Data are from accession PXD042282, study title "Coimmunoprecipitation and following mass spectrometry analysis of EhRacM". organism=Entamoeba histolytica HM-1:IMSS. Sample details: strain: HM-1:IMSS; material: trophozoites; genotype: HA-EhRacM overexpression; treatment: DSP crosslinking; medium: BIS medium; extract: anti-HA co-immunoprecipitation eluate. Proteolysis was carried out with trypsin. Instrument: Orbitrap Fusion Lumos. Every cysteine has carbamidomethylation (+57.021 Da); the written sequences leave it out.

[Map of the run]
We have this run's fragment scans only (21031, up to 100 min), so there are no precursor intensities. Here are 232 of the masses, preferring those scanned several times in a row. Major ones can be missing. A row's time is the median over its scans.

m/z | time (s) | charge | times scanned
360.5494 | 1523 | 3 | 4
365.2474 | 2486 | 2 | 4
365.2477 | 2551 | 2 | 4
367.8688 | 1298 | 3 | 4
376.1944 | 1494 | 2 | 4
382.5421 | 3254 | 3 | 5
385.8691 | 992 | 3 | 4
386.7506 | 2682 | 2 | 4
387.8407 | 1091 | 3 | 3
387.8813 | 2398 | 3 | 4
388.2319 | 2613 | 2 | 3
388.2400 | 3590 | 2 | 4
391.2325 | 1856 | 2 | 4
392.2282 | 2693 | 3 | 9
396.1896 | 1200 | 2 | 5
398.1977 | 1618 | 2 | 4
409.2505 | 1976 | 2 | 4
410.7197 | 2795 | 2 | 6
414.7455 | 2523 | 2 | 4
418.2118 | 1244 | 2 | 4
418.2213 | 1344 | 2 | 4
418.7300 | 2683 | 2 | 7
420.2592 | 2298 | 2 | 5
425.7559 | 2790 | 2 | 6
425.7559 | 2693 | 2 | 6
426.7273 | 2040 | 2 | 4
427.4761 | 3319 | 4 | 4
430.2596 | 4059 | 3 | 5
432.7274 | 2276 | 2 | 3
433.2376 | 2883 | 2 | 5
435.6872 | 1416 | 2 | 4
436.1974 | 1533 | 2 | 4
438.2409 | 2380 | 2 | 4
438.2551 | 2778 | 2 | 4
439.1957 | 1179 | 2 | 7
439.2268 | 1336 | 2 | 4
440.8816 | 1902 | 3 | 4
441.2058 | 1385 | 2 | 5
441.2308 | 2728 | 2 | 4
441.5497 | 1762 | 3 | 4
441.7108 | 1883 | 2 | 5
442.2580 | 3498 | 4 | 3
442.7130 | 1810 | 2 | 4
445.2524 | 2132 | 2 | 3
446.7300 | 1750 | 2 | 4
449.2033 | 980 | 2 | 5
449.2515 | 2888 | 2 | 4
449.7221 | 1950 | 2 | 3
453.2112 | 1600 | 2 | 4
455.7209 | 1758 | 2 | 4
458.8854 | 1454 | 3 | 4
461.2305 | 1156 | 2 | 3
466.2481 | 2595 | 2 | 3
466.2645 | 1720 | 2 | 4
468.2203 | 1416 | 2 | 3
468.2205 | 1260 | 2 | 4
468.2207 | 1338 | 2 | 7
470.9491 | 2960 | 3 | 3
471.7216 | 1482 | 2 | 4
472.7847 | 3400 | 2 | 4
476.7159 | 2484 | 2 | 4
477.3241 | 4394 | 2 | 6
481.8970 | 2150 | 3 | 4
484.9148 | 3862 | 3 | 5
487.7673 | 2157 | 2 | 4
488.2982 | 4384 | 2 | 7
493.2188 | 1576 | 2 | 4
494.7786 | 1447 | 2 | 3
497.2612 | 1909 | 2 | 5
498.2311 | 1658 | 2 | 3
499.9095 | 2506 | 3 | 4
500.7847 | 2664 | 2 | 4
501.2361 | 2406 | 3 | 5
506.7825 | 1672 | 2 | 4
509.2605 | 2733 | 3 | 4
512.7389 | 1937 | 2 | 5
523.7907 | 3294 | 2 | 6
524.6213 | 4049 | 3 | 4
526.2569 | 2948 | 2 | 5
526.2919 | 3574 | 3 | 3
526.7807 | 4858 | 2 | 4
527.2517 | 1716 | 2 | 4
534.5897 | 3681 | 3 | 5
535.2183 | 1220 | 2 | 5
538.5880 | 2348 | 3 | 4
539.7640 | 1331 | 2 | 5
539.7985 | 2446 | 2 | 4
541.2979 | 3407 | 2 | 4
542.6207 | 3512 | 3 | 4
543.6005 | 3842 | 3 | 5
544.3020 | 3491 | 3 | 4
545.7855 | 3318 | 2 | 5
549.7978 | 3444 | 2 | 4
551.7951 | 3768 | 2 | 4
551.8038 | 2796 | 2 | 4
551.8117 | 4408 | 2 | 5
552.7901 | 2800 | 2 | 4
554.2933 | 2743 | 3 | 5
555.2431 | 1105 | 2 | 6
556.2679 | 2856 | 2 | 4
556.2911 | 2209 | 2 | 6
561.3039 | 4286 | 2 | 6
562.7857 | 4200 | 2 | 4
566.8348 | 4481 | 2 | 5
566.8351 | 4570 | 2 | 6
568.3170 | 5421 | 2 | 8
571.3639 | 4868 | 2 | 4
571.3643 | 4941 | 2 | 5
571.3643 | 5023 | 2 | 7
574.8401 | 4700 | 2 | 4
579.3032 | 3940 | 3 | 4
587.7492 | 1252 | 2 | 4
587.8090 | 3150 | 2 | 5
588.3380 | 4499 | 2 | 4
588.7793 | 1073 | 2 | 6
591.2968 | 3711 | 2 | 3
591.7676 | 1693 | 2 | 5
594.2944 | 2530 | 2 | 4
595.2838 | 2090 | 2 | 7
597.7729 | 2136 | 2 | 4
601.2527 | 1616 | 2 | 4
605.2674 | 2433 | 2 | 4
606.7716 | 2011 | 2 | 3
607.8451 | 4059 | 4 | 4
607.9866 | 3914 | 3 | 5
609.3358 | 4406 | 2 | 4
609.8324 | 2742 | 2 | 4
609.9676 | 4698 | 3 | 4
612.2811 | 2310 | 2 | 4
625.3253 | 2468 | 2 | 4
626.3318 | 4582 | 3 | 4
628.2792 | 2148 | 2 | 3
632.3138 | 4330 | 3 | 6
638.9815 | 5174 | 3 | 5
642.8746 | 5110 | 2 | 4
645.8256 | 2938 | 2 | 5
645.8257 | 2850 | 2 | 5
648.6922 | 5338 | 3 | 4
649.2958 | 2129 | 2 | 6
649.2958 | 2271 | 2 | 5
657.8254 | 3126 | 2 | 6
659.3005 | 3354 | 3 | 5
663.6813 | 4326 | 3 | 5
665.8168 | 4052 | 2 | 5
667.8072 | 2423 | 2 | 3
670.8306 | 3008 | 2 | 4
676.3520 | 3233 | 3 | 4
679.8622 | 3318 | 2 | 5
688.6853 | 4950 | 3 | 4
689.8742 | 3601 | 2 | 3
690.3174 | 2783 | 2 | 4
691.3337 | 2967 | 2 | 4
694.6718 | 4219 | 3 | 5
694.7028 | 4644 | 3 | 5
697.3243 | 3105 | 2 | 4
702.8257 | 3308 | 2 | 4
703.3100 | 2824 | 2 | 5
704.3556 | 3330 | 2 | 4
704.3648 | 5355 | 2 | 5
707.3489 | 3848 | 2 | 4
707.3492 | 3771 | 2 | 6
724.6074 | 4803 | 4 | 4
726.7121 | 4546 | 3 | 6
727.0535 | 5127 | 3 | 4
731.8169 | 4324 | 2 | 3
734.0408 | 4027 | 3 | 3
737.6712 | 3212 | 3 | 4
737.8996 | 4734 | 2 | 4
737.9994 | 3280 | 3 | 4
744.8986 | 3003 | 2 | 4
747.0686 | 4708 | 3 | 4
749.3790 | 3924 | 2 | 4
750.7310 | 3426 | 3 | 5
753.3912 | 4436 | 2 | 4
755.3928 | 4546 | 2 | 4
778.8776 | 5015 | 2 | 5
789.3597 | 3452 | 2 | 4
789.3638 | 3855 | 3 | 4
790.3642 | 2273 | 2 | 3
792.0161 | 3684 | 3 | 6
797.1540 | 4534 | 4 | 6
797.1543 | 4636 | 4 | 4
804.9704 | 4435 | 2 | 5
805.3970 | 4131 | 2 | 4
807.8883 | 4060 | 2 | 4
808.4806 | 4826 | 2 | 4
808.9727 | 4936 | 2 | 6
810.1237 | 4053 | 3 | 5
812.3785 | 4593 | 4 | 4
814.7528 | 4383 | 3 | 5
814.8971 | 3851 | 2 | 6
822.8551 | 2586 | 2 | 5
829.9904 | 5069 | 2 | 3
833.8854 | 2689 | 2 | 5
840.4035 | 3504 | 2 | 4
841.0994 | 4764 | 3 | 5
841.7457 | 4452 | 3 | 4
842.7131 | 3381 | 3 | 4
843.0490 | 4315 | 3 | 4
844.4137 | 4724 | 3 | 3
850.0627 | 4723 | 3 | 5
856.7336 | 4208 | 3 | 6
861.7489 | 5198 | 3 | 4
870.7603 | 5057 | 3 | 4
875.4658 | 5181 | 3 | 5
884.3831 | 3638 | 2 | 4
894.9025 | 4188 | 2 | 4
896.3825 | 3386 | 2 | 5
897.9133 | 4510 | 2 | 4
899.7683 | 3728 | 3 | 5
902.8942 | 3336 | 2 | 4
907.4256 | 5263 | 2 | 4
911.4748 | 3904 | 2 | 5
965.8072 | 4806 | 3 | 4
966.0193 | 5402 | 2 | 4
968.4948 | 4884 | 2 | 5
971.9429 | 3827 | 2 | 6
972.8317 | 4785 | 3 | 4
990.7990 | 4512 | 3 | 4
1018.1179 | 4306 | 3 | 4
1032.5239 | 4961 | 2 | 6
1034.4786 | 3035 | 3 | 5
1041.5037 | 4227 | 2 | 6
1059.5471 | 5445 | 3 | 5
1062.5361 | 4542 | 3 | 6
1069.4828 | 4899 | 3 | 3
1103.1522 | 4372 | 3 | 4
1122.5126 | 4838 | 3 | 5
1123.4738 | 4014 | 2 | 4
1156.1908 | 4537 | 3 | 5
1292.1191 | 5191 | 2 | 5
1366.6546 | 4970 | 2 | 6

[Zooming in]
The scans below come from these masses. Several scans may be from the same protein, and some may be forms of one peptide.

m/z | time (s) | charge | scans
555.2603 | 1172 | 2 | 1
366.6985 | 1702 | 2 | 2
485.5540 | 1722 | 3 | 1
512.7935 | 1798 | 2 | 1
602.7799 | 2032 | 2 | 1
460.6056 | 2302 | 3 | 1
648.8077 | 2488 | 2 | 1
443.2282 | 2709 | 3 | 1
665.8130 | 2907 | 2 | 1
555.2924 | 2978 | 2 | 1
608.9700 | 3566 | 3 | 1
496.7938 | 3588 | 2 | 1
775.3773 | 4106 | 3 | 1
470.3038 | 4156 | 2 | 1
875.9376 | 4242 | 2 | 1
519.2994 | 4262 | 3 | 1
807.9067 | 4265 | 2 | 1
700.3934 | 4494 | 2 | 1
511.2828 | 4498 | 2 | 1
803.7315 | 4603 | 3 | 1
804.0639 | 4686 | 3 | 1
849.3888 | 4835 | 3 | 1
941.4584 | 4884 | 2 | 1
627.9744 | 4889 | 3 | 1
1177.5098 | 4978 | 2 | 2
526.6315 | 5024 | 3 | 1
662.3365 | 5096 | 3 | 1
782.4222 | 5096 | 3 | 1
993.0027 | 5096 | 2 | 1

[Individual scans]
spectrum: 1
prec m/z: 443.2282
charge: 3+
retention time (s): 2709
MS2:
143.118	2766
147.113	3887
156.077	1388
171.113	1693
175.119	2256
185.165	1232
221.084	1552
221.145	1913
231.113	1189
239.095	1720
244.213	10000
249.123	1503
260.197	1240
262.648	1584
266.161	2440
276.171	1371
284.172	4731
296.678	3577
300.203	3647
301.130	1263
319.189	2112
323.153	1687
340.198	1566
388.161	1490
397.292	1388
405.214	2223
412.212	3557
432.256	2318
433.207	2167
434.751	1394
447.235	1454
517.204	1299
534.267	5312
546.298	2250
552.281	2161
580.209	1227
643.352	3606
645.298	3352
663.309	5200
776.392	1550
What each peak is:
* 147.11 = y1
* 284.17 = y2
* 447.24 = y3
* 534.27 = y4
* 663.31 = y5
* 776.39 = y6
* 276.17 = b2
* 405.21 = b3
* 552.28 = b4
* 266.16 = y2-18
* 645.30 = y5-18
* 323.15 = y5-18(2+)
* 388.16 = SYH internal
* 517.20 = ESYH internal
Proposed peptide: FKEFLESYHK (secure)
Protein: Rho GTPase activating protein, putative (EHI_187110, C4LVS8)

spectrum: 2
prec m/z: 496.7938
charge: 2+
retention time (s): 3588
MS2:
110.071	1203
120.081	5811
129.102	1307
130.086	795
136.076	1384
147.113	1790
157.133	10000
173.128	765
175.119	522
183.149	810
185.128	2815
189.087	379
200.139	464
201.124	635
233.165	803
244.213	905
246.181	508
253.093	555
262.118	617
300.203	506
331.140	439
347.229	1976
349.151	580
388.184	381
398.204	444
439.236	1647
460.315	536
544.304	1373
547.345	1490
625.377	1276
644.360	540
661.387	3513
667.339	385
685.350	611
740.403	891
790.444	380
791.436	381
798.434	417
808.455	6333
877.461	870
What each peak is:
* 147.11 = y1
* 246.18 = y2
* 347.23 = y3
* 460.32 = y4
* 547.35 = y5
* 661.39 = y6
* 808.46 = y7
* 185.13 = b2
* 129.10 = y1-18
* 130.09 = y1-17
* 644.36 = y6-17
* 790.44 = y7-18
* 791.44 = y7-17
* 157.13 = a2
* 173.13 = SI-28 internal
* 201.12 = SI internal
* 262.12 = FN internal
* 331.14 = FNS-18 internal
* 349.15 = FNS internal
* 120.08 = imm. F
Proposed peptide: ALFNSITVK (secure)
Protein: Rho GTPase activating protein, putative (EHI_187110, C4LVS8)
Likely co-fragmented peptide: KSDGPLSIVPIHDHLISR, charge 4, m/z 496.78; its peaks: y1 175.12, b4 388.18, y5 625.38, b7 685.35, y6 740.40, b8 798.43, y7 877.46

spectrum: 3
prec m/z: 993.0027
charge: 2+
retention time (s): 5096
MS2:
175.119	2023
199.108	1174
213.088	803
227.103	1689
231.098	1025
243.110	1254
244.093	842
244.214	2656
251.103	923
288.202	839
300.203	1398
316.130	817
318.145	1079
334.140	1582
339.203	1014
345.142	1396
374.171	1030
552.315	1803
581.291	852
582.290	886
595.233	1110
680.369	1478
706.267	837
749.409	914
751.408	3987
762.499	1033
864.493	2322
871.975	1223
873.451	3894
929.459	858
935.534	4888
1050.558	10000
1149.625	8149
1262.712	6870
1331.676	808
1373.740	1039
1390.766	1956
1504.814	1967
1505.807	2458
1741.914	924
What each peak is:
* 175.12 = y1
* 288.20 = y2
* 552.32 = y4
* 680.37 = y5
* 751.41 = y6
* 864.49 = y7
* 935.53 = y8
* 1050.56 = y9
* 1149.63 = y10
* 1262.71 = y11
* 1390.77 = y12
* 1504.81 = y13
* 251.10 = b2
* 595.23 = b5
* 1373.74 = y12-17
* 334.14 = b3-18
* 706.27 = b6-17
* 213.09 = TE-18 internal
* 231.10 = TE internal
* 243.11 = NQ internal
* 244.09 = EN internal
* 345.14 = TEN internal
* 1505.81 = y13 M+1
Proposed peptide: YSTENQLVDALAQTYLR (secure)
Protein: E3 ubiquitin-protein ligase (EHI_030770, C4M1E6)

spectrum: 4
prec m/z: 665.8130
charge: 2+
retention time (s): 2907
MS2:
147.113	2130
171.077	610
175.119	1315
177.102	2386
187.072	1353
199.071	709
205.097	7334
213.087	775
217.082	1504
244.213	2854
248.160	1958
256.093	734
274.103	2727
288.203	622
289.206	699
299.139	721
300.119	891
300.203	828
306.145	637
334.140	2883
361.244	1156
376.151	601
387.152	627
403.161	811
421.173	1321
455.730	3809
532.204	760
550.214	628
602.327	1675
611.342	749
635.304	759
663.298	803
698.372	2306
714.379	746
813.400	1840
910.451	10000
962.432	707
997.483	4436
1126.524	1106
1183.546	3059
What each peak is:
* 147.11 = y1
* 248.16 = y2
* 361.24 = y3
* 611.34 = y5
* 698.37 = y6
* 813.40 = y7
* 910.45 = y8
* 455.73 = y8(2+)
* 997.48 = y9
* 1126.52 = y10
* 1183.55 = y11
* 205.10 = b2
* 334.14 = b3
* 421.17 = b4
* 403.16 = b4-18
* 177.10 = a2
* 306.15 = a3
* 187.07 = GE internal
* 199.07 = ES-18 internal
* 213.09 = PD internal
* 217.08 = ES internal
* 256.09 = GES-18 internal
* 274.10 = GES internal
* 300.12 = SPD internal
* 387.15 = SPDS internal
* 550.21 = PDSSY internal
* 663.30 = PDSSYL internal
Proposed peptide: FGESPDSSYLTK (secure)
Protein: E3 ubiquitin-protein ligase (EHI_030770, C4M1E6)

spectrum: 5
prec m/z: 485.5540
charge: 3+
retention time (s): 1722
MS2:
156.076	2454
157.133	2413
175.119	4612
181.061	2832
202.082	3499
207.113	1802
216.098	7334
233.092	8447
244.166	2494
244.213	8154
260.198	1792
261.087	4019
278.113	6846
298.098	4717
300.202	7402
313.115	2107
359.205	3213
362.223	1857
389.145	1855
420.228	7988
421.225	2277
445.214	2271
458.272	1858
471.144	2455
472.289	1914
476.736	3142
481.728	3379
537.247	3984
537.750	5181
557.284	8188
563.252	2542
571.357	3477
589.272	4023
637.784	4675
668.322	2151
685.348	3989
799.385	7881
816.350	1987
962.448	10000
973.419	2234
What each peak is:
* 260.20 = y2
* 420.23 = y3
* 557.28 = y4
* 685.35 = y5
* 799.39 = y6
* 962.45 = y7
* 481.73 = y7(2+)
* 589.27 = y9(2+)
* 278.11 = b2
* 668.32 = y5-17
* 537.25 = y8-17(2+)
* 637.78 = y10-17(2+)
* 261.09 = b2-17
* 202.08 = NS internal
* 216.10 = SQ internal
* 298.10 = HC internal
* 537.75 = y8-17(2+) M+1
Proposed peptide: YNSQYNQHCLK (secure)
Protein: Rho GTPase activating protein, putative (EHI_187110, C4LVS8)

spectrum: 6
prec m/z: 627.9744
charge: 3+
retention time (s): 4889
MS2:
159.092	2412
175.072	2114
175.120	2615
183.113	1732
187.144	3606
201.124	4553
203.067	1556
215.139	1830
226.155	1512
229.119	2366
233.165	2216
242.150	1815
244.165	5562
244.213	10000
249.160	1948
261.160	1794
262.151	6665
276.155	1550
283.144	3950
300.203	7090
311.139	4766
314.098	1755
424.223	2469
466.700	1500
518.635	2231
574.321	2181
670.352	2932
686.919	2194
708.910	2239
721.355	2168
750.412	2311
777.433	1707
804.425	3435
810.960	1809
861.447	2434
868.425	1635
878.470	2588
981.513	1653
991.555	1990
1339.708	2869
What each peak is:
* 244.17 = y2
* 574.32 = y5
* 721.36 = y6
* 868.43 = y7
* 981.51 = y8
* 311.14 = b2
* 424.22 = b3
* 226.16 = y2-18
* 804.43 = y7-64
* 283.14 = a2
Proposed peptide: FYIFNDTLFM[+15.9949]TTQPK (secure)
Protein: Rho GTPase activating protein, putative (EHI_187110, C4LVS8)

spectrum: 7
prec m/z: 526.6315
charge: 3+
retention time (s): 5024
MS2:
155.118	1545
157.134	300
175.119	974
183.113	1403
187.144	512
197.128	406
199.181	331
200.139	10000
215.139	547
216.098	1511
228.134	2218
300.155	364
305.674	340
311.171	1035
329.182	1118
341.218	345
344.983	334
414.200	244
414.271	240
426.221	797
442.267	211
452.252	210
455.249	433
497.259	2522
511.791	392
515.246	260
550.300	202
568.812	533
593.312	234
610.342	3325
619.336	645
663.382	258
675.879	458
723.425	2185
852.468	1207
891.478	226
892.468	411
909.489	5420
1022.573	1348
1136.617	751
What each peak is:
* 175.12 = y1
* 426.22 = y3
* 497.26 = y4
* 610.34 = y5
* 305.67 = y5(2+)
* 723.43 = y6
* 852.47 = y7
* 909.49 = y8
* 455.25 = y8(2+)
* 1022.57 = y9
* 511.79 = y9(2+)
* 1136.62 = y10
* 568.81 = y10(2+)
* 619.34 = y11(2+)
* 675.88 = y12(2+)
* 228.13 = b2
* 341.22 = b3
* 442.27 = b4
* 593.31 = y5-17
* 891.48 = y8-18
* 892.47 = y8-17
* 200.14 = a2
* 414.27 = a4
* 187.14 = LT-28 internal
* 197.13 = LT-18 internal
* 215.14 = LT internal
* 216.10 = TN internal
* 300.16 = LGE internal
* 311.17 = LTN-18 internal
* 329.18 = LTN internal
* 414.20 = NLGE internal
Proposed peptide: NILTNLGEILANHR (secure)
Protein: E3 ubiquitin-protein ligase (EHI_030770, C4M1E6)

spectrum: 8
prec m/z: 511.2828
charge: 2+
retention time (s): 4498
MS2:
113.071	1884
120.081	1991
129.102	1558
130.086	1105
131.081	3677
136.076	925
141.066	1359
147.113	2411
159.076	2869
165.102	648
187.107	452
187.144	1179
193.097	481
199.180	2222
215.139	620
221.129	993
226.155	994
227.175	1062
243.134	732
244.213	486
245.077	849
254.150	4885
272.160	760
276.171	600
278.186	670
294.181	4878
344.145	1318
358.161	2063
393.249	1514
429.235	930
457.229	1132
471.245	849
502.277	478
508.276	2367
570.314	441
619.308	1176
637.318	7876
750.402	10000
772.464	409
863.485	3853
What each peak is:
* 147.11 = y1
* 294.18 = y2
* 393.25 = y3
* 508.28 = y4
* 637.32 = y5
* 750.40 = y6
* 863.49 = y7
* 159.08 = b2
* 272.16 = b3
* 129.10 = y1-18
* 130.09 = y1-17
* 276.17 = y2-18
* 619.31 = y5-18
* 141.07 = b2-18
* 254.15 = b3-18
* 131.08 = a2
* 502.28 = prec-18(2+)
* 187.14 = TL-28 internal
* 199.18 = LL-28 internal
* 215.14 = TL internal
* 227.18 = LL internal
* 243.13 = LE internal
* 245.08 = ED internal
* 344.15 = EDV internal
* 358.16 = LED internal
* 457.23 = LEDV internal
* 471.25 = LLED internal
* 120.08 = imm. F
Proposed peptide: GTLLEDVFK (secure)
Protein: E3 ubiquitin-protein ligase (EHI_030770, C4M1E6)

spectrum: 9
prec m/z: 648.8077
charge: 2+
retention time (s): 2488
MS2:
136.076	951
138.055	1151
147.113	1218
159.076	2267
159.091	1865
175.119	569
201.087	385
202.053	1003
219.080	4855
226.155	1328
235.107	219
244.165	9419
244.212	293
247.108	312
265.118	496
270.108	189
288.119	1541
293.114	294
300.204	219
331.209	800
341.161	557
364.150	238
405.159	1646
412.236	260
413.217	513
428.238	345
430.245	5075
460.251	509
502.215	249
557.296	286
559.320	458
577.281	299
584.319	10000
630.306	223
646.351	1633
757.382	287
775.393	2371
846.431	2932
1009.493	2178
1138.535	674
What each peak is:
* 175.12 = y1
* 331.21 = y3
* 460.25 = y4
* 559.32 = y5
* 646.35 = y6
* 775.39 = y7
* 846.43 = y8
* 1009.49 = y9
* 1138.54 = y10
* 159.08 = b2
* 288.12 = b3
* 757.38 = y7-18
* 270.11 = b3-18
* 364.15 = AEY internal
* 136.08 = imm. Y
Proposed peptide: SAEYAESVEGVR (secure)
Protein: E3 ubiquitin-protein ligase (EHI_030770, C4M1E6)

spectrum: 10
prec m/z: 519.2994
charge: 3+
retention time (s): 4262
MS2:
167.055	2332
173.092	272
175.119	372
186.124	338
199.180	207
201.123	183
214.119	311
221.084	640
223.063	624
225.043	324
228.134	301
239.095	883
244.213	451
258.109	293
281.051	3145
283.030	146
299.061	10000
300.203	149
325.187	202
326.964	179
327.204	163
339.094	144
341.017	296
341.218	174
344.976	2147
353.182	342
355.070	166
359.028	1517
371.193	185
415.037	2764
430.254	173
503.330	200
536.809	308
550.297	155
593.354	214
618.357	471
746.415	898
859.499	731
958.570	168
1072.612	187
What each peak is:
* 175.12 = y1
* 503.33 = y4
* 618.36 = y5
* 746.42 = y6
* 859.50 = y7
* 430.25 = y7(2+)
* 958.57 = y8
* 1072.61 = y9
* 536.81 = y9(2+)
* 593.35 = y10(2+)
* 258.11 = b2
* 371.19 = b3
* 353.18 = b3-18
Proposed peptide: EQLLNVIQDVTKR (probable)
Protein: E3 ubiquitin-protein ligase (EHI_030770, C4M1E6)

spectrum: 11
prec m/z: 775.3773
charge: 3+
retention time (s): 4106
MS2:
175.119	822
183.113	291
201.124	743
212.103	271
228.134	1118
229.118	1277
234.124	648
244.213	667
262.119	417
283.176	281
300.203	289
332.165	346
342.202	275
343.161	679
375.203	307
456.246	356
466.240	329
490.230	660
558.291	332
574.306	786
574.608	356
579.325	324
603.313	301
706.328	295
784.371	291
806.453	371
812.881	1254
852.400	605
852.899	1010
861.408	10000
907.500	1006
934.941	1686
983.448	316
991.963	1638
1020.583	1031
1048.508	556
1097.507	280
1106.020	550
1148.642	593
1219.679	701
What each peak is:
* 175.12 = y1
* 574.31 = y4
* 852.40 = y6
* 706.33 = y11(2+)
* 784.37 = y13(2+)
* 812.88 = y14(2+)
* 861.41 = y15(2+)
* 934.94 = y16(2+)
* 991.96 = y17(2+)
* 1048.51 = y18(2+)
* 1106.02 = y19(2+)
* 229.12 = b2
* 342.20 = b3
* 456.25 = b4
* 603.31 = b5
* 852.90 = y15-17(2+)
* 983.45 = y17-17(2+)
* 1097.51 = y19-17(2+)
* 201.12 = a2
* 212.10 = PGG internal
* 228.13 = IN internal
* 234.12 = NF-28 internal
* 262.12 = NF internal
* 343.16 = DIN internal
* 375.20 = INF internal
* 490.23 = DINF internal
Proposed peptide: IDINFPGGVSTEEIYDENRR (secure)
Protein: Rho GTPase activating protein, putative (EHI_187110, C4LVS8)
Likely co-fragmented peptide: IAM[+15.9949]AQLTNLLYQR, charge 2, m/z 775.92; its peaks: b3 332.17, y3 466.24, y4 579.33, y6 806.45, y7 907.50, y8 1020.58, y9 1148.64, y10 1219.68

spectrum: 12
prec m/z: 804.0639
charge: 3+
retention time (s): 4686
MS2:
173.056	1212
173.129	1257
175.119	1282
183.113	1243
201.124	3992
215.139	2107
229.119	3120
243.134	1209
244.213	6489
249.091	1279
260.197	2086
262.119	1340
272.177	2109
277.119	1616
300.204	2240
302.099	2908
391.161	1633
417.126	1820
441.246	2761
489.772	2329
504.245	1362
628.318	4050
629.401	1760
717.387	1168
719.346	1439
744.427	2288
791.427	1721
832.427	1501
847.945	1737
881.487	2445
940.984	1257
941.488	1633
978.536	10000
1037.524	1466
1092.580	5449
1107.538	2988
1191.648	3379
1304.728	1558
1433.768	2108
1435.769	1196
What each peak is:
* 260.20 = y2
* 629.40 = y6
* 744.43 = y7
* 881.49 = y8
* 441.25 = y8(2+)
* 978.54 = y9
* 489.77 = y9(2+)
* 1092.58 = y10
* 1191.65 = y11
* 1304.73 = y12
* 1433.77 = y13
* 717.39 = y13(2+)
* 847.95 = y15(2+)
* 940.98 = y16(2+)
* 229.12 = b2
* 201.12 = a2
* 173.06 = N[+0.9840]G internal
* 215.14 = EI-28 internal
* 243.13 = EI internal
* 262.12 = NF internal
* 277.12 = FE internal
* 302.10 = N[+0.9840]GE internal
* 391.16 = NFE internal
* 417.13 = DN[+0.9840]GE internal
* 504.25 = NFEI internal
* 941.49 = y16(2+) M+1
Proposed peptide: IDN[+0.9840]GEWNFEIVNPHDAANLIK (probable); or IDNGEWNFEIVNPHDAANLIK at M+1 (outside chance)
Protein: Rho GTPase activating protein, putative (EHI_187110, C4LVS8)

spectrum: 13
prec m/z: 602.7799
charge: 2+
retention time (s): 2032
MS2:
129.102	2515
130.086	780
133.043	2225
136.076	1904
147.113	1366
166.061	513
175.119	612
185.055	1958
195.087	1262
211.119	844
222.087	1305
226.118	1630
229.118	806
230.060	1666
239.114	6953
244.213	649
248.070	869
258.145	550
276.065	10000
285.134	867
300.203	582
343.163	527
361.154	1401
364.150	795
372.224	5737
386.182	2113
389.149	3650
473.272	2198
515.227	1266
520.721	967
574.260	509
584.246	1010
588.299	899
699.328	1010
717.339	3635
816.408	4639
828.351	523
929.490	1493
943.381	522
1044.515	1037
What each peak is:
* 147.11 = y1
* 372.22 = y3
* 473.27 = y4
* 588.30 = y5
* 717.34 = y6
* 816.41 = y7
* 929.49 = y8
* 1044.52 = y9
* 276.07 = b2
* 389.15 = b3
* 129.10 = y1-18
* 130.09 = y1-17
* 258.15 = y2-17
* 699.33 = y6-18
* 133.04 = a1
* 248.07 = a2
* 361.15 = a3
* 226.12 = PQ internal
* 229.12 = DI internal
Proposed peptide: CDIVEDTPQK (secure)
Protein: Rho GTPase activating protein, putative (EHI_187110, C4LVS8)

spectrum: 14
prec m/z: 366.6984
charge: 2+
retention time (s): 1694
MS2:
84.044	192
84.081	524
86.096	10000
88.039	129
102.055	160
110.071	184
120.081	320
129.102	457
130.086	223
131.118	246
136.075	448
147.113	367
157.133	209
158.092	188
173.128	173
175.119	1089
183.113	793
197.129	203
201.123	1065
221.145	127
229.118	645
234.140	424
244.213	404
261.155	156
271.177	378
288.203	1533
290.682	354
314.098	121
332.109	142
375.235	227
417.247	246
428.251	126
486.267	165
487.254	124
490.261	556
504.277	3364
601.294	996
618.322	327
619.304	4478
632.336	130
What each peak is:
* 147.11 = y1
* 504.28 = y5
* 619.30 = y6
* 229.12 = b2
* 129.10 = y1-18
* 130.09 = y1-17
* 486.27 = y5-18
* 487.25 = y5-17
* 601.29 = y6-18
* 201.12 = a2
* 84.08 = imm. K-17
* 86.10 = imm. L/I
* 88.04 = imm. D
Proposed peptide: LDATNAK (outside chance)
Protein: t-SNARE coiled-coil homology domain-containing protein (EHI_107040, A0A8U0WP02), if the peptide is right

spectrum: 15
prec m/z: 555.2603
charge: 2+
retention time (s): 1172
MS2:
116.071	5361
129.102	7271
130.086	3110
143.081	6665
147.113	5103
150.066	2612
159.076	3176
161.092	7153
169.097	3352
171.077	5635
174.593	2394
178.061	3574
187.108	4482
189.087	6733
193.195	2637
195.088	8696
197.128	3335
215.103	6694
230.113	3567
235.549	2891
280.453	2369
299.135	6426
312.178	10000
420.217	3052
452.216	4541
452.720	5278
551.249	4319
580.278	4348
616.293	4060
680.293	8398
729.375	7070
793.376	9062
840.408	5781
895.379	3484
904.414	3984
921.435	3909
What each peak is:
* 147.11 = y1
* 551.25 = y4
* 680.29 = y5
* 793.38 = y6
* 921.44 = y7
* 189.09 = b2
* 129.10 = y1-18
* 130.09 = y1-17
* 616.29 = y5-64
* 729.38 = y6-64
* 904.41 = y7-17
* 452.22 = y7-18(2+)
* 171.08 = b2-18
* 299.14 = b3-18
* 161.09 = a2
Proposed peptide: STQIEM[+15.9949]QEK (secure)
Protein: Rho GTPase activating protein, putative (EHI_187110, C4LVS8)

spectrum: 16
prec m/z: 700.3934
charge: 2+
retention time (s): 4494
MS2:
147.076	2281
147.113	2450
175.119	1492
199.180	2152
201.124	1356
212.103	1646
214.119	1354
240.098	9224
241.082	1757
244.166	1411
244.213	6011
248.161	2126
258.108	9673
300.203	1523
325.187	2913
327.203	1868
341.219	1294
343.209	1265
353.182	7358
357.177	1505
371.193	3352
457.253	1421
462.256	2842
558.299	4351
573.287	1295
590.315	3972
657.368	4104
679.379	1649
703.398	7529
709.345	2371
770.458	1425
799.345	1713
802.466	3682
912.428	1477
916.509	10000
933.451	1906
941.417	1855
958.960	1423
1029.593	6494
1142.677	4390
Against scan 10, the neutral mass is about 156.10 Da lighter. Recurring here: that scan's b2 and b3. Shifted by that mass: scan 10's y5 to 462.26 (y4 here), y6 to 590.32 (y5 here), y7 to 703.40 (y6 here), y8 to 802.47 (y7 here), y9 to 916.51 (y8 here).
What each peak is:
* 147.11 = y1
* 248.16 = y2
* 462.26 = y4
* 590.32 = y5
* 703.40 = y6
* 802.47 = y7
* 916.51 = y8
* 1029.59 = y9
* 1142.68 = y10
* 258.11 = b2
* 371.19 = b3
* 573.29 = y5-17
* 240.10 = b2-18
* 241.08 = b2-17
* 353.18 = b3-18
* 679.38 = b6-18
* 201.12 = VT internal
* 214.12 = NV internal
* 327.20 = LNV internal
* 341.22 = LLN internal
* 357.18 = IQD internal
Proposed peptide: EQLLNVIQDVTK (secure)
Protein: E3 ubiquitin-protein ligase (EHI_030770, C4M1E6)

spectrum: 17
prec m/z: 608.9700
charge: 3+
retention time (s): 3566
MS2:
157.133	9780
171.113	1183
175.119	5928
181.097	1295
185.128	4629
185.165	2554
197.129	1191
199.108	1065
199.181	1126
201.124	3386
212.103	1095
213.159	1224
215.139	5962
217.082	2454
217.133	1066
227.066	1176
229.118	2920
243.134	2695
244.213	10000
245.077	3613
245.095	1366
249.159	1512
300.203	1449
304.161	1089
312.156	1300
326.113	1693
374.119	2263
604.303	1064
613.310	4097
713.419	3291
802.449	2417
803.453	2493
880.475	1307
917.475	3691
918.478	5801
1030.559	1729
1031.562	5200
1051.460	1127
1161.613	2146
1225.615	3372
What each peak is:
* 880.48 = y7
* 1225.62 = y10
* 613.31 = y10(2+)
* 243.13 = b2
* 1161.61 = y10-64
* 604.30 = y10-18(2+)
* 215.14 = a2
Proposed peptide: IEDEIPTM[+15.9949]TIDEFKK (uncertain)
Protein: Rho GTPase activating protein, putative (EHI_187110, C4LVS8), if the peptide is right

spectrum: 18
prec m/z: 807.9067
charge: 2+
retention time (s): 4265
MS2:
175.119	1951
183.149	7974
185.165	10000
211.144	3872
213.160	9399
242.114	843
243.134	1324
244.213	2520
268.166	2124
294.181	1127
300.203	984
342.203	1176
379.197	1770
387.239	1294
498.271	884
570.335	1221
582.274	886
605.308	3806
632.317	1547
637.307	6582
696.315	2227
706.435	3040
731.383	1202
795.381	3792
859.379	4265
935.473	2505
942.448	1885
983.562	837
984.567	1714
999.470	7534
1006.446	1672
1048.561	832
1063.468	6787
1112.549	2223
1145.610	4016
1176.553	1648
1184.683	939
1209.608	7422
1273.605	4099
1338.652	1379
What each peak is:
* 175.12 = y1
* 582.27 = y4
* 696.32 = y5
* 859.38 = y6
* 1006.45 = y7
* 1063.47 = y8
* 1176.55 = y9
* 1273.61 = y10
* 637.31 = y10(2+)
* 213.16 = b2
* 342.20 = b3
* 632.32 = y5-64
* 795.38 = y6-64
* 942.45 = y7-64
* 999.47 = y8-64
* 1112.55 = y9-64
* 1209.61 = y10-64
* 605.31 = y10-64(2+)
* 1338.65 = y11-64
* 185.17 = a2
* 183.15 = PL-28 internal
* 211.14 = PL internal
* 243.13 = LE internal
* 268.17 = PLG internal
Proposed peptide: VLEPLGFYNM[+15.9949]M[+15.9949]LR (secure)
Protein: Rho GTPase activating protein, putative (EHI_187110, C4LVS8)

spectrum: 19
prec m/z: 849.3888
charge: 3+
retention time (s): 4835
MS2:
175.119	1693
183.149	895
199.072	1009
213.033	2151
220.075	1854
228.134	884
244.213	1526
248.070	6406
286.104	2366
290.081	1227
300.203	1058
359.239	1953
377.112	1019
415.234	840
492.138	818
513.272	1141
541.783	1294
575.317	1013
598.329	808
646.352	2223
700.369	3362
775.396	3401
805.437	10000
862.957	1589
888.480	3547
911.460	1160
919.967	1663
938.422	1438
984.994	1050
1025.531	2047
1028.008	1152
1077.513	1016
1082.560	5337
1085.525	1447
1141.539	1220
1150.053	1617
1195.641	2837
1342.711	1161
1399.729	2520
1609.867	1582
What each peak is:
* 175.12 = y1
* 359.24 = y3
* 575.32 = y5
* 646.35 = y6
* 775.40 = y7
* 888.48 = y8
* 1025.53 = y9
* 513.27 = y9(2+)
* 1082.56 = y10
* 541.78 = y10(2+)
* 1195.64 = y11
* 598.33 = y11(2+)
* 1342.71 = y12
* 1399.73 = y13
* 700.37 = y13(2+)
* 1609.87 = y15
* 805.44 = y15(2+)
* 862.96 = y16(2+)
* 919.97 = y17(2+)
* 1028.01 = y19(2+)
* 1085.53 = y20(2+)
* 1150.05 = y21(2+)
* 248.07 = b2
* 377.11 = b3
* 492.14 = b4
* 911.46 = y17-17(2+)
* 1141.54 = y21-17(2+)
* 220.08 = a2
* 290.08 = CE internal
* 415.23 = PLGF internal
Proposed peptide: SCEDSENDPLGFLGHIEATDAIR (secure)
Protein: E3 ubiquitin-protein ligase (EHI_030770, C4M1E6)

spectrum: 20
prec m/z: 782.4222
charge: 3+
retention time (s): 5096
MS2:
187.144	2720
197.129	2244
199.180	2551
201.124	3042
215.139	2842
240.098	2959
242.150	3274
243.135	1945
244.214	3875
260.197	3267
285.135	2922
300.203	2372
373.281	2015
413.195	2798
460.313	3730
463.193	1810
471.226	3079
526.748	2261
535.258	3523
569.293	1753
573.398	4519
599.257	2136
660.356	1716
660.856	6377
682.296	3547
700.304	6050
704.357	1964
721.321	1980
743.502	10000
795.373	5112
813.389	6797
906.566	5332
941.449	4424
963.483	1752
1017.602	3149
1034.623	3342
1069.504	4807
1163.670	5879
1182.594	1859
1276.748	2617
What each peak is:
* 260.20 = y2
* 373.28 = y3
* 187.14 = y3(2+)
* 460.31 = y4
* 573.40 = y5
* 743.50 = y7
* 906.57 = y8
* 1034.62 = y9
* 1163.67 = y10
* 1276.75 = y11
* 285.14 = b2
* 413.20 = b3
* 599.26 = b5
* 700.30 = b6
* 813.39 = b7
* 941.45 = b8
* 471.23 = b8(2+)
* 1069.50 = b9
* 535.26 = b9(2+)
* 1182.59 = b10
* 1017.60 = y9-17
* 682.30 = b6-18
* 795.37 = b7-18
* 526.75 = b9-17(2+)
* 197.13 = TI-18 internal
* 201.12 = LS internal
* 215.14 = TI internal
* 242.15 = IQ internal
* 243.14 = LE internal
Proposed peptide: FHQGETIQQLEQYGILSIIK (secure)
Protein: E3 ubiquitin-protein ligase (EHI_030770, C4M1E6)

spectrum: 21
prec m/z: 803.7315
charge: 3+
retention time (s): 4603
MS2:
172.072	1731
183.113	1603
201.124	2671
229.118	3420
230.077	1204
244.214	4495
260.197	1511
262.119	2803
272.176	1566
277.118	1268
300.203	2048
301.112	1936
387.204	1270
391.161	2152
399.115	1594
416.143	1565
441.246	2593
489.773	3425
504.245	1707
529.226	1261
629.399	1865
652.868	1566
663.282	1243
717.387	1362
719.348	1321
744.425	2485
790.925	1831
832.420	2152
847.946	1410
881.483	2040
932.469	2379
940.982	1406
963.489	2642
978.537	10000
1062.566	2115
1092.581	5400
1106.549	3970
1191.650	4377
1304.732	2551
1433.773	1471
Against scan 12, the neutral mass is about 1.00 Da lighter. The peaks in common include that scan's y9(2+), y10, y11, y12, y13, y13(2+), y15(2+) and y16(2+).
What each peak is:
* 260.20 = y2
* 629.40 = y6
* 744.43 = y7
* 881.48 = y8
* 441.25 = y8(2+)
* 978.54 = y9
* 489.77 = y9(2+)
* 1092.58 = y10
* 1191.65 = y11
* 1304.73 = y12
* 652.87 = y12(2+)
* 1433.77 = y13
* 717.39 = y13(2+)
* 790.93 = y14(2+)
* 847.95 = y15(2+)
* 940.98 = y16(2+)
* 229.12 = b2
* 529.23 = b5
* 932.47 = y16-17(2+)
* 201.12 = a2
* 172.07 = NG internal
* 230.08 = DN internal
* 262.12 = NF internal
* 277.12 = FE internal
* 301.11 = NGE internal
* 391.16 = NFE internal
* 416.14 = DNGE internal
* 504.25 = NFEI internal
Proposed peptide: IDNGEWNFEIVNPHDAANLIK (secure)
Protein: Rho GTPase activating protein, putative (EHI_187110, C4LVS8)

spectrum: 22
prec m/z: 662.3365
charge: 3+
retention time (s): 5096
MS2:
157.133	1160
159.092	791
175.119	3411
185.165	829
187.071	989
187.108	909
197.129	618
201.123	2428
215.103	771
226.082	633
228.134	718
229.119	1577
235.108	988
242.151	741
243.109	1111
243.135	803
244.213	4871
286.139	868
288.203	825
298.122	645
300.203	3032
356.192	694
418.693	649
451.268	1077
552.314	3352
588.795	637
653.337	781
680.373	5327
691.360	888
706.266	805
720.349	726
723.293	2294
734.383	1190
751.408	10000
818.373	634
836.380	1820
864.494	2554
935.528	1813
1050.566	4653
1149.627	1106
The same neutral mass as scan 3, in a different charge state and at about the same time. The peaks in common include that scan's y2, y4, y5, y6, y7, y8, y9 and y10.
What each peak is:
* 175.12 = y1
* 288.20 = y2
* 451.27 = y3
* 552.31 = y4
* 680.37 = y5
* 751.41 = y6
* 864.49 = y7
* 935.53 = y8
* 1050.57 = y9
* 1149.63 = y10
* 723.29 = b6
* 836.38 = b7
* 734.38 = y6-17
* 706.27 = b6-17
* 818.37 = b7-18
* 187.07 = DA internal
* 187.11 = VD-28 internal
* 215.10 = VD internal
* 242.15 = QL internal
* 243.11 = NQ internal
* 286.14 = VDA internal
* 356.19 = NQL internal
Proposed peptide: YSTENQLVDALAQTYLR (secure)
Protein: E3 ubiquitin-protein ligase (EHI_030770, C4M1E6)

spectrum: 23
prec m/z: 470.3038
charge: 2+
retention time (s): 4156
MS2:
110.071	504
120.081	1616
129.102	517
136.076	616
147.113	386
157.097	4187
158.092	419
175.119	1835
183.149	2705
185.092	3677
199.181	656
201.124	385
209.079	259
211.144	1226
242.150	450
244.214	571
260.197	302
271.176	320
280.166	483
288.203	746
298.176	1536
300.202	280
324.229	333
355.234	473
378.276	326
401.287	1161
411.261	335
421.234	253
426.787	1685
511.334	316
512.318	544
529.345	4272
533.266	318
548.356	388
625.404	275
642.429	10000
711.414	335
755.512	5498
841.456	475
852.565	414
What each peak is:
* 175.12 = y1
* 288.20 = y2
* 401.29 = y3
* 529.35 = y4
* 642.43 = y5
* 755.51 = y6
* 852.57 = y7
* 426.79 = y7(2+)
* 185.09 = b2
* 298.18 = b3
* 411.26 = b4
* 158.09 = y1-17
* 271.18 = y2-17
* 511.33 = y4-18
* 512.32 = y4-17
* 625.40 = y5-17
* 280.17 = b3-18
* 157.10 = a2
* 183.15 = PI-28 internal
* 211.14 = PI internal
* 242.15 = LQ internal
* 324.23 = PIL internal
* 355.23 = ILQ internal
Proposed peptide: SPILQLLR (secure)
Protein: E3 ubiquitin-protein ligase (EHI_030770, C4M1E6)

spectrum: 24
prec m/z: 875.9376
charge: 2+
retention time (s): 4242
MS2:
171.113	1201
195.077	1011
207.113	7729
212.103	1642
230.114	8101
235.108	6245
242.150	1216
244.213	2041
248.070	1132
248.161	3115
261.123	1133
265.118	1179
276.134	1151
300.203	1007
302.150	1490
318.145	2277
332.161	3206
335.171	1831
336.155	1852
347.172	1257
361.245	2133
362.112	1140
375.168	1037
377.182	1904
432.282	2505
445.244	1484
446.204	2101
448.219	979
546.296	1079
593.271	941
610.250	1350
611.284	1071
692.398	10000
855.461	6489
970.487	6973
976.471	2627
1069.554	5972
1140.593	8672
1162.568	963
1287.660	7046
What each peak is:
* 248.16 = y2
* 361.25 = y3
* 432.28 = y4
* 692.40 = y6
* 855.46 = y7
* 970.49 = y8
* 1069.55 = y9
* 1140.59 = y10
* 1287.66 = y11
* 235.11 = b2
* 336.16 = b3
* 611.28 = b5
* 318.15 = b3-18
* 446.20 = b4-18
* 593.27 = b5-18
* 207.11 = a2
* 171.11 = AV internal
* 212.10 = TQ-18 internal
* 230.11 = TQ internal
* 261.12 = YP internal
* 265.12 = YT internal
* 276.13 = QF internal
* 332.16 = PYA internal
* 347.17 = QFA internal
* 377.18 = TQF internal
* 445.24 = PYAL internal
* 448.22 = TQFA internal
* 546.30 = PYALT internal
Proposed peptide: AYTQFAVDYPYALTK (secure)
Protein: Rho GTPase activating protein, putative (EHI_187110, C4LVS8)

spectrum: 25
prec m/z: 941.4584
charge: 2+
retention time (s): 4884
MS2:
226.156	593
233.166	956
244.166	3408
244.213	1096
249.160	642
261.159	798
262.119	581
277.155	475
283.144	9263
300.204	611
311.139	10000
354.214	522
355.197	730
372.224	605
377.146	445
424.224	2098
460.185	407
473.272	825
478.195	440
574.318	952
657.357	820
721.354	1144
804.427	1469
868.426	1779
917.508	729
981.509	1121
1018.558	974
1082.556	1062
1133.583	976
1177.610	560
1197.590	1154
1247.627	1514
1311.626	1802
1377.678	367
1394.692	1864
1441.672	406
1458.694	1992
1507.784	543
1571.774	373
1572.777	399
Same neutral mass as scan 6, in a different charge state and at about the same time. The peaks in common include that scan's b2, b3, y2, y5, y6, y7 and y8.
What each peak is:
* 244.17 = y2
* 372.22 = y3
* 473.27 = y4
* 574.32 = y5
* 721.35 = y6
* 868.43 = y7
* 981.51 = y8
* 1082.56 = y9
* 1197.59 = y10
* 1311.63 = y11
* 1458.69 = y12
* 1571.77 = y13
* 311.14 = b2
* 424.22 = b3
* 226.16 = y2-18
* 354.21 = y3-18
* 355.20 = y3-17
* 657.36 = y6-64
* 804.43 = y7-64
* 917.51 = y8-64
* 1018.56 = y9-64
* 1133.58 = y10-64
* 1247.63 = y11-64
* 1394.69 = y12-64
* 1441.67 = y12-17
* 1507.78 = y13-64
* 283.14 = a2
* 233.17 = IF-28 internal
* 249.16 = YI-28 internal
* 261.16 = IF internal
* 262.12 = FN internal
* 277.16 = YI internal
* 377.15 = FND internal
* 478.20 = FNDT internal
* 1572.78 = y13 M+1
Proposed peptide: FYIFNDTLFM[+15.9949]TTQPK (secure)
Protein: Rho GTPase activating protein, putative (EHI_187110, C4LVS8)

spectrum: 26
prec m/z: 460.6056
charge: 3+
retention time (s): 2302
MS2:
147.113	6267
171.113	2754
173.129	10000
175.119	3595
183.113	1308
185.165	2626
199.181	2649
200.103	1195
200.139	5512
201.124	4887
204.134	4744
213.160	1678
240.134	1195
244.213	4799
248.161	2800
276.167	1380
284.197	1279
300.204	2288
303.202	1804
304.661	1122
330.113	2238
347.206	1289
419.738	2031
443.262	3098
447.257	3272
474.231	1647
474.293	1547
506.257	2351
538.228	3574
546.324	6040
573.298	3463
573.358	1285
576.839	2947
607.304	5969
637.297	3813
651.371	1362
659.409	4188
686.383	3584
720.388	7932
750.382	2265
What each peak is:
* 147.11 = y1
* 248.16 = y2
* 447.26 = y4
* 546.32 = y5
* 659.41 = y6
* 576.84 = y10(2+)
* 304.66 = b5(2+)
* 200.14 = a2
* 284.20 = IVA internal
Proposed peptide: NLKDHLIVAQTK (secure)
Protein: Rho GTPase activating protein, putative (EHI_187110, C4LVS8)

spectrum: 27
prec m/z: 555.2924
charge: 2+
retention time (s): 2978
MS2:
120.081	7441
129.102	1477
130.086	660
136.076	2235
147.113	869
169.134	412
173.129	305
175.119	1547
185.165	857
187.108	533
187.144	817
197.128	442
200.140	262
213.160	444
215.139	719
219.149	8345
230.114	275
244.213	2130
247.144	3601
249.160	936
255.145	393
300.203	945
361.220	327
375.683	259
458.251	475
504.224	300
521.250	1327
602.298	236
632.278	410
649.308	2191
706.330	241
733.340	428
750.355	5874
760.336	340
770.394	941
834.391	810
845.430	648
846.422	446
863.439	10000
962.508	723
What each peak is:
* 175.12 = y1
* 361.22 = y3
* 521.25 = y4
* 649.31 = y5
* 750.36 = y6
* 375.68 = y6(2+)
* 863.44 = y7
* 962.51 = y8
* 247.14 = b2
* 504.22 = y4-17
* 632.28 = y5-17
* 845.43 = y7-18
* 219.15 = a2
* 185.17 = VL-28 internal
* 187.11 = SV internal
* 187.14 = LT-28 internal
* 197.13 = LT-18 internal
* 213.16 = VL internal
* 215.14 = LT internal
* 230.11 = TQ internal
* 120.08 = imm. F
Proposed peptide: FVLTQCSVR (secure)
Protein: Rho GTPase activating protein, putative (EHI_187110, C4LVS8)

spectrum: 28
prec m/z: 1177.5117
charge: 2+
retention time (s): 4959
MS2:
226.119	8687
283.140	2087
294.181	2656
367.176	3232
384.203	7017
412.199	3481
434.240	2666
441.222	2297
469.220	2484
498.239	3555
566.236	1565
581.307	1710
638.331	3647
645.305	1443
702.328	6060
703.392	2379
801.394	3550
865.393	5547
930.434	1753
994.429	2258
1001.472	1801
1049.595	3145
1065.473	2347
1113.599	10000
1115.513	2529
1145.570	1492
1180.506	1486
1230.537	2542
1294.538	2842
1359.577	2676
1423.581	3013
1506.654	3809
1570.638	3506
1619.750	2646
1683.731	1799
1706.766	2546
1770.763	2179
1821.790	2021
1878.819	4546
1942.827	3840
What each peak is:
* 294.18 = y2
* 441.22 = y3
* 498.24 = y4
* 645.31 = y5
* 702.33 = y6
* 865.39 = y7
* 994.43 = y8
* 1065.47 = y9
* 1294.54 = y11
* 1423.58 = y12
* 1570.64 = y13
* 1683.73 = y14
* 1770.76 = y15
* 226.12 = b3
* 412.20 = b4
* 469.22 = b5
* 930.43 = b9
* 434.24 = y4-64
* 581.31 = y5-64
* 638.33 = y6-64
* 801.39 = y7-64
* 1001.47 = y9-64
* 1115.51 = y10-64
* 1230.54 = y11-64
* 1359.58 = y12-64
* 1506.65 = y13-64
* 1706.77 = y15-64
* 566.24 = b6-17
* 384.20 = a4
Proposed peptide: GPAWGNSLFEDNAEYGFGM[+15.9949]FK at M+1 (probable)
Protein: pyruvate dehydrogenase (NADP(+)) (EHI_051060, C4LTX6)

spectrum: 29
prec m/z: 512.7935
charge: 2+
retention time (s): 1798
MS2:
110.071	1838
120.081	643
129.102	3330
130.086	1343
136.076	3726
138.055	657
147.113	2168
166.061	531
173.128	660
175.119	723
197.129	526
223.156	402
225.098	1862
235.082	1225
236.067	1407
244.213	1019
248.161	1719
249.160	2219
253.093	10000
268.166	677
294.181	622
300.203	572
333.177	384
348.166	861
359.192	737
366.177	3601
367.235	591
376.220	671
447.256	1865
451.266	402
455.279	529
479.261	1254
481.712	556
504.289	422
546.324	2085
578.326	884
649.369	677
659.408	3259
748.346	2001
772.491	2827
Relative to scan 26, the neutral mass is about 355.22 Da lighter. Shared peaks include that scan's y1, y2, y4, y5 and y6.
What each peak is:
* 147.11 = y1
* 248.16 = y2
* 376.22 = y3
* 447.26 = y4
* 546.32 = y5
* 659.41 = y6
* 772.49 = y7
* 455.28 = y8(2+)
* 253.09 = b2
* 366.18 = b3
* 479.26 = b4
* 578.33 = b5
* 649.37 = b6
* 129.10 = y1-18
* 130.09 = y1-17
* 359.19 = y3-17
* 235.08 = b2-18
* 348.17 = b3-18
* 225.10 = a2
* 451.27 = a4
* 110.07 = imm. H
Proposed peptide: DHLIVAQTK (secure)
Protein: Rho GTPase activating protein, putative (EHI_187110, C4LVS8)

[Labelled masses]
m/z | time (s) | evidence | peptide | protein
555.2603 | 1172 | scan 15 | STQIEM[+15.9949]QEK | Rho GTPase activating protein, putative (C4LVS8)
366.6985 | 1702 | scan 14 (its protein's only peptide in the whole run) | LDATNAK (only a guess) | t-SNARE coiled-coil homology domain-containing protein (A0A8U0WP02), if the peptide is right (rests on one peptide)
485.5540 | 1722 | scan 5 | YNSQYNQHCLK | Rho GTPase activating protein, putative (C4LVS8)
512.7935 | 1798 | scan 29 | DHLIVAQTK | Rho GTPase activating protein, putative (C4LVS8)
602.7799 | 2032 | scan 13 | CDIVEDTPQK | Rho GTPase activating protein, putative (C4LVS8)
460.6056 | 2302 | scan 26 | NLKDHLIVAQTK | Rho GTPase activating protein, putative (C4LVS8)
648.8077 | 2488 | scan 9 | SAEYAESVEGVR | E3 ubiquitin-protein ligase (C4M1E6)
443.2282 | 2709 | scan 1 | FKEFLESYHK | Rho GTPase activating protein, putative (C4LVS8)
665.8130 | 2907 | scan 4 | FGESPDSSYLTK | E3 ubiquitin-protein ligase (C4M1E6)
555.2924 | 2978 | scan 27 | FVLTQCSVR | Rho GTPase activating protein, putative (C4LVS8)
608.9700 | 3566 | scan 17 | IEDEIPTM[+15.9949]TIDEFKK (uncertain) | Rho GTPase activating protein, putative (C4LVS8), if the peptide is right
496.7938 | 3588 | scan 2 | ALFNSITVK | Rho GTPase activating protein, putative (C4LVS8)
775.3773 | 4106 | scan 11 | IDINFPGGVSTEEIYDENRR | Rho GTPase activating protein, putative (C4LVS8)
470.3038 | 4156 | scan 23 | SPILQLLR | E3 ubiquitin-protein ligase (C4M1E6)
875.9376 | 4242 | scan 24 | AYTQFAVDYPYALTK | Rho GTPase activating protein, putative (C4LVS8)
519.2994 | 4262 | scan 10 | EQLLNVIQDVTKR | E3 ubiquitin-protein ligase (C4M1E6)
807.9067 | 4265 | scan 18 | VLEPLGFYNM[+15.9949]M[+15.9949]LR | Rho GTPase activating protein, putative (C4LVS8)
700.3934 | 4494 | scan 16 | EQLLNVIQDVTK | E3 ubiquitin-protein ligase (C4M1E6)
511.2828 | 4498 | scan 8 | GTLLEDVFK | E3 ubiquitin-protein ligase (C4M1E6)
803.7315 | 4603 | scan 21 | IDNGEWNFEIVNPHDAANLIK | Rho GTPase activating protein, putative (C4LVS8)
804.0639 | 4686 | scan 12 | IDN[+0.9840]GEWNFEIVNPHDAANLIK | Rho GTPase activating protein, putative (C4LVS8)
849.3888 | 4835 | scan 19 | SCEDSENDPLGFLGHIEATDAIR | E3 ubiquitin-protein ligase (C4M1E6)
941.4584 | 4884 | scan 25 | FYIFNDTLFM[+15.9949]TTQPK | Rho GTPase activating protein, putative (C4LVS8)
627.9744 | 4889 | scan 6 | FYIFNDTLFM[+15.9949]TTQPK | Rho GTPase activating protein, putative (C4LVS8)
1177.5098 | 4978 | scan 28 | GPAWGNSLFEDNAEYGFGM[+15.9949]FK at M+1 | pyruvate dehydrogenase (NADP(+)) (C4LTX6)
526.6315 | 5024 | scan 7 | NILTNLGEILANHR | E3 ubiquitin-protein ligase (C4M1E6)
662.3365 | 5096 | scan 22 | YSTENQLVDALAQTYLR | E3 ubiquitin-protein ligase (C4M1E6)
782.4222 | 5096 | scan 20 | FHQGETIQQLEQYGILSIIK | E3 ubiquitin-protein ligase (C4M1E6)
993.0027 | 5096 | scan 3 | YSTENQLVDALAQTYLR | E3 ubiquitin-protein ligase (C4M1E6)

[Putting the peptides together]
- Scans 1, 2, 5, 6, 11, 12, 13, 15, 18, 21, 24, 25, 26, 27 and 29: 13 peptides of Rho GTPase activating protein, putative (EHI_187110, C4LVS8). These scans cover residues 31-40, 42-54, 97-105, 132-146, 153-163, 195-203, 230-261, 298-312, 333-341, 354-363 and 453-473 of its 894 residues. Scan 17 may belong here too.
- Scans 3, 4, 7, 8, 9, 10, 16, 19, 20, 22 and 23: 10 peptides of E3 ubiquitin-protein ligase (EHI_030770, C4M1E6). These scans cover residues 162-181, 416-428, 761-774, 787-795, 856-890, 1106-1113, 1168-1184 and 1338-1349 of its 1385 residues.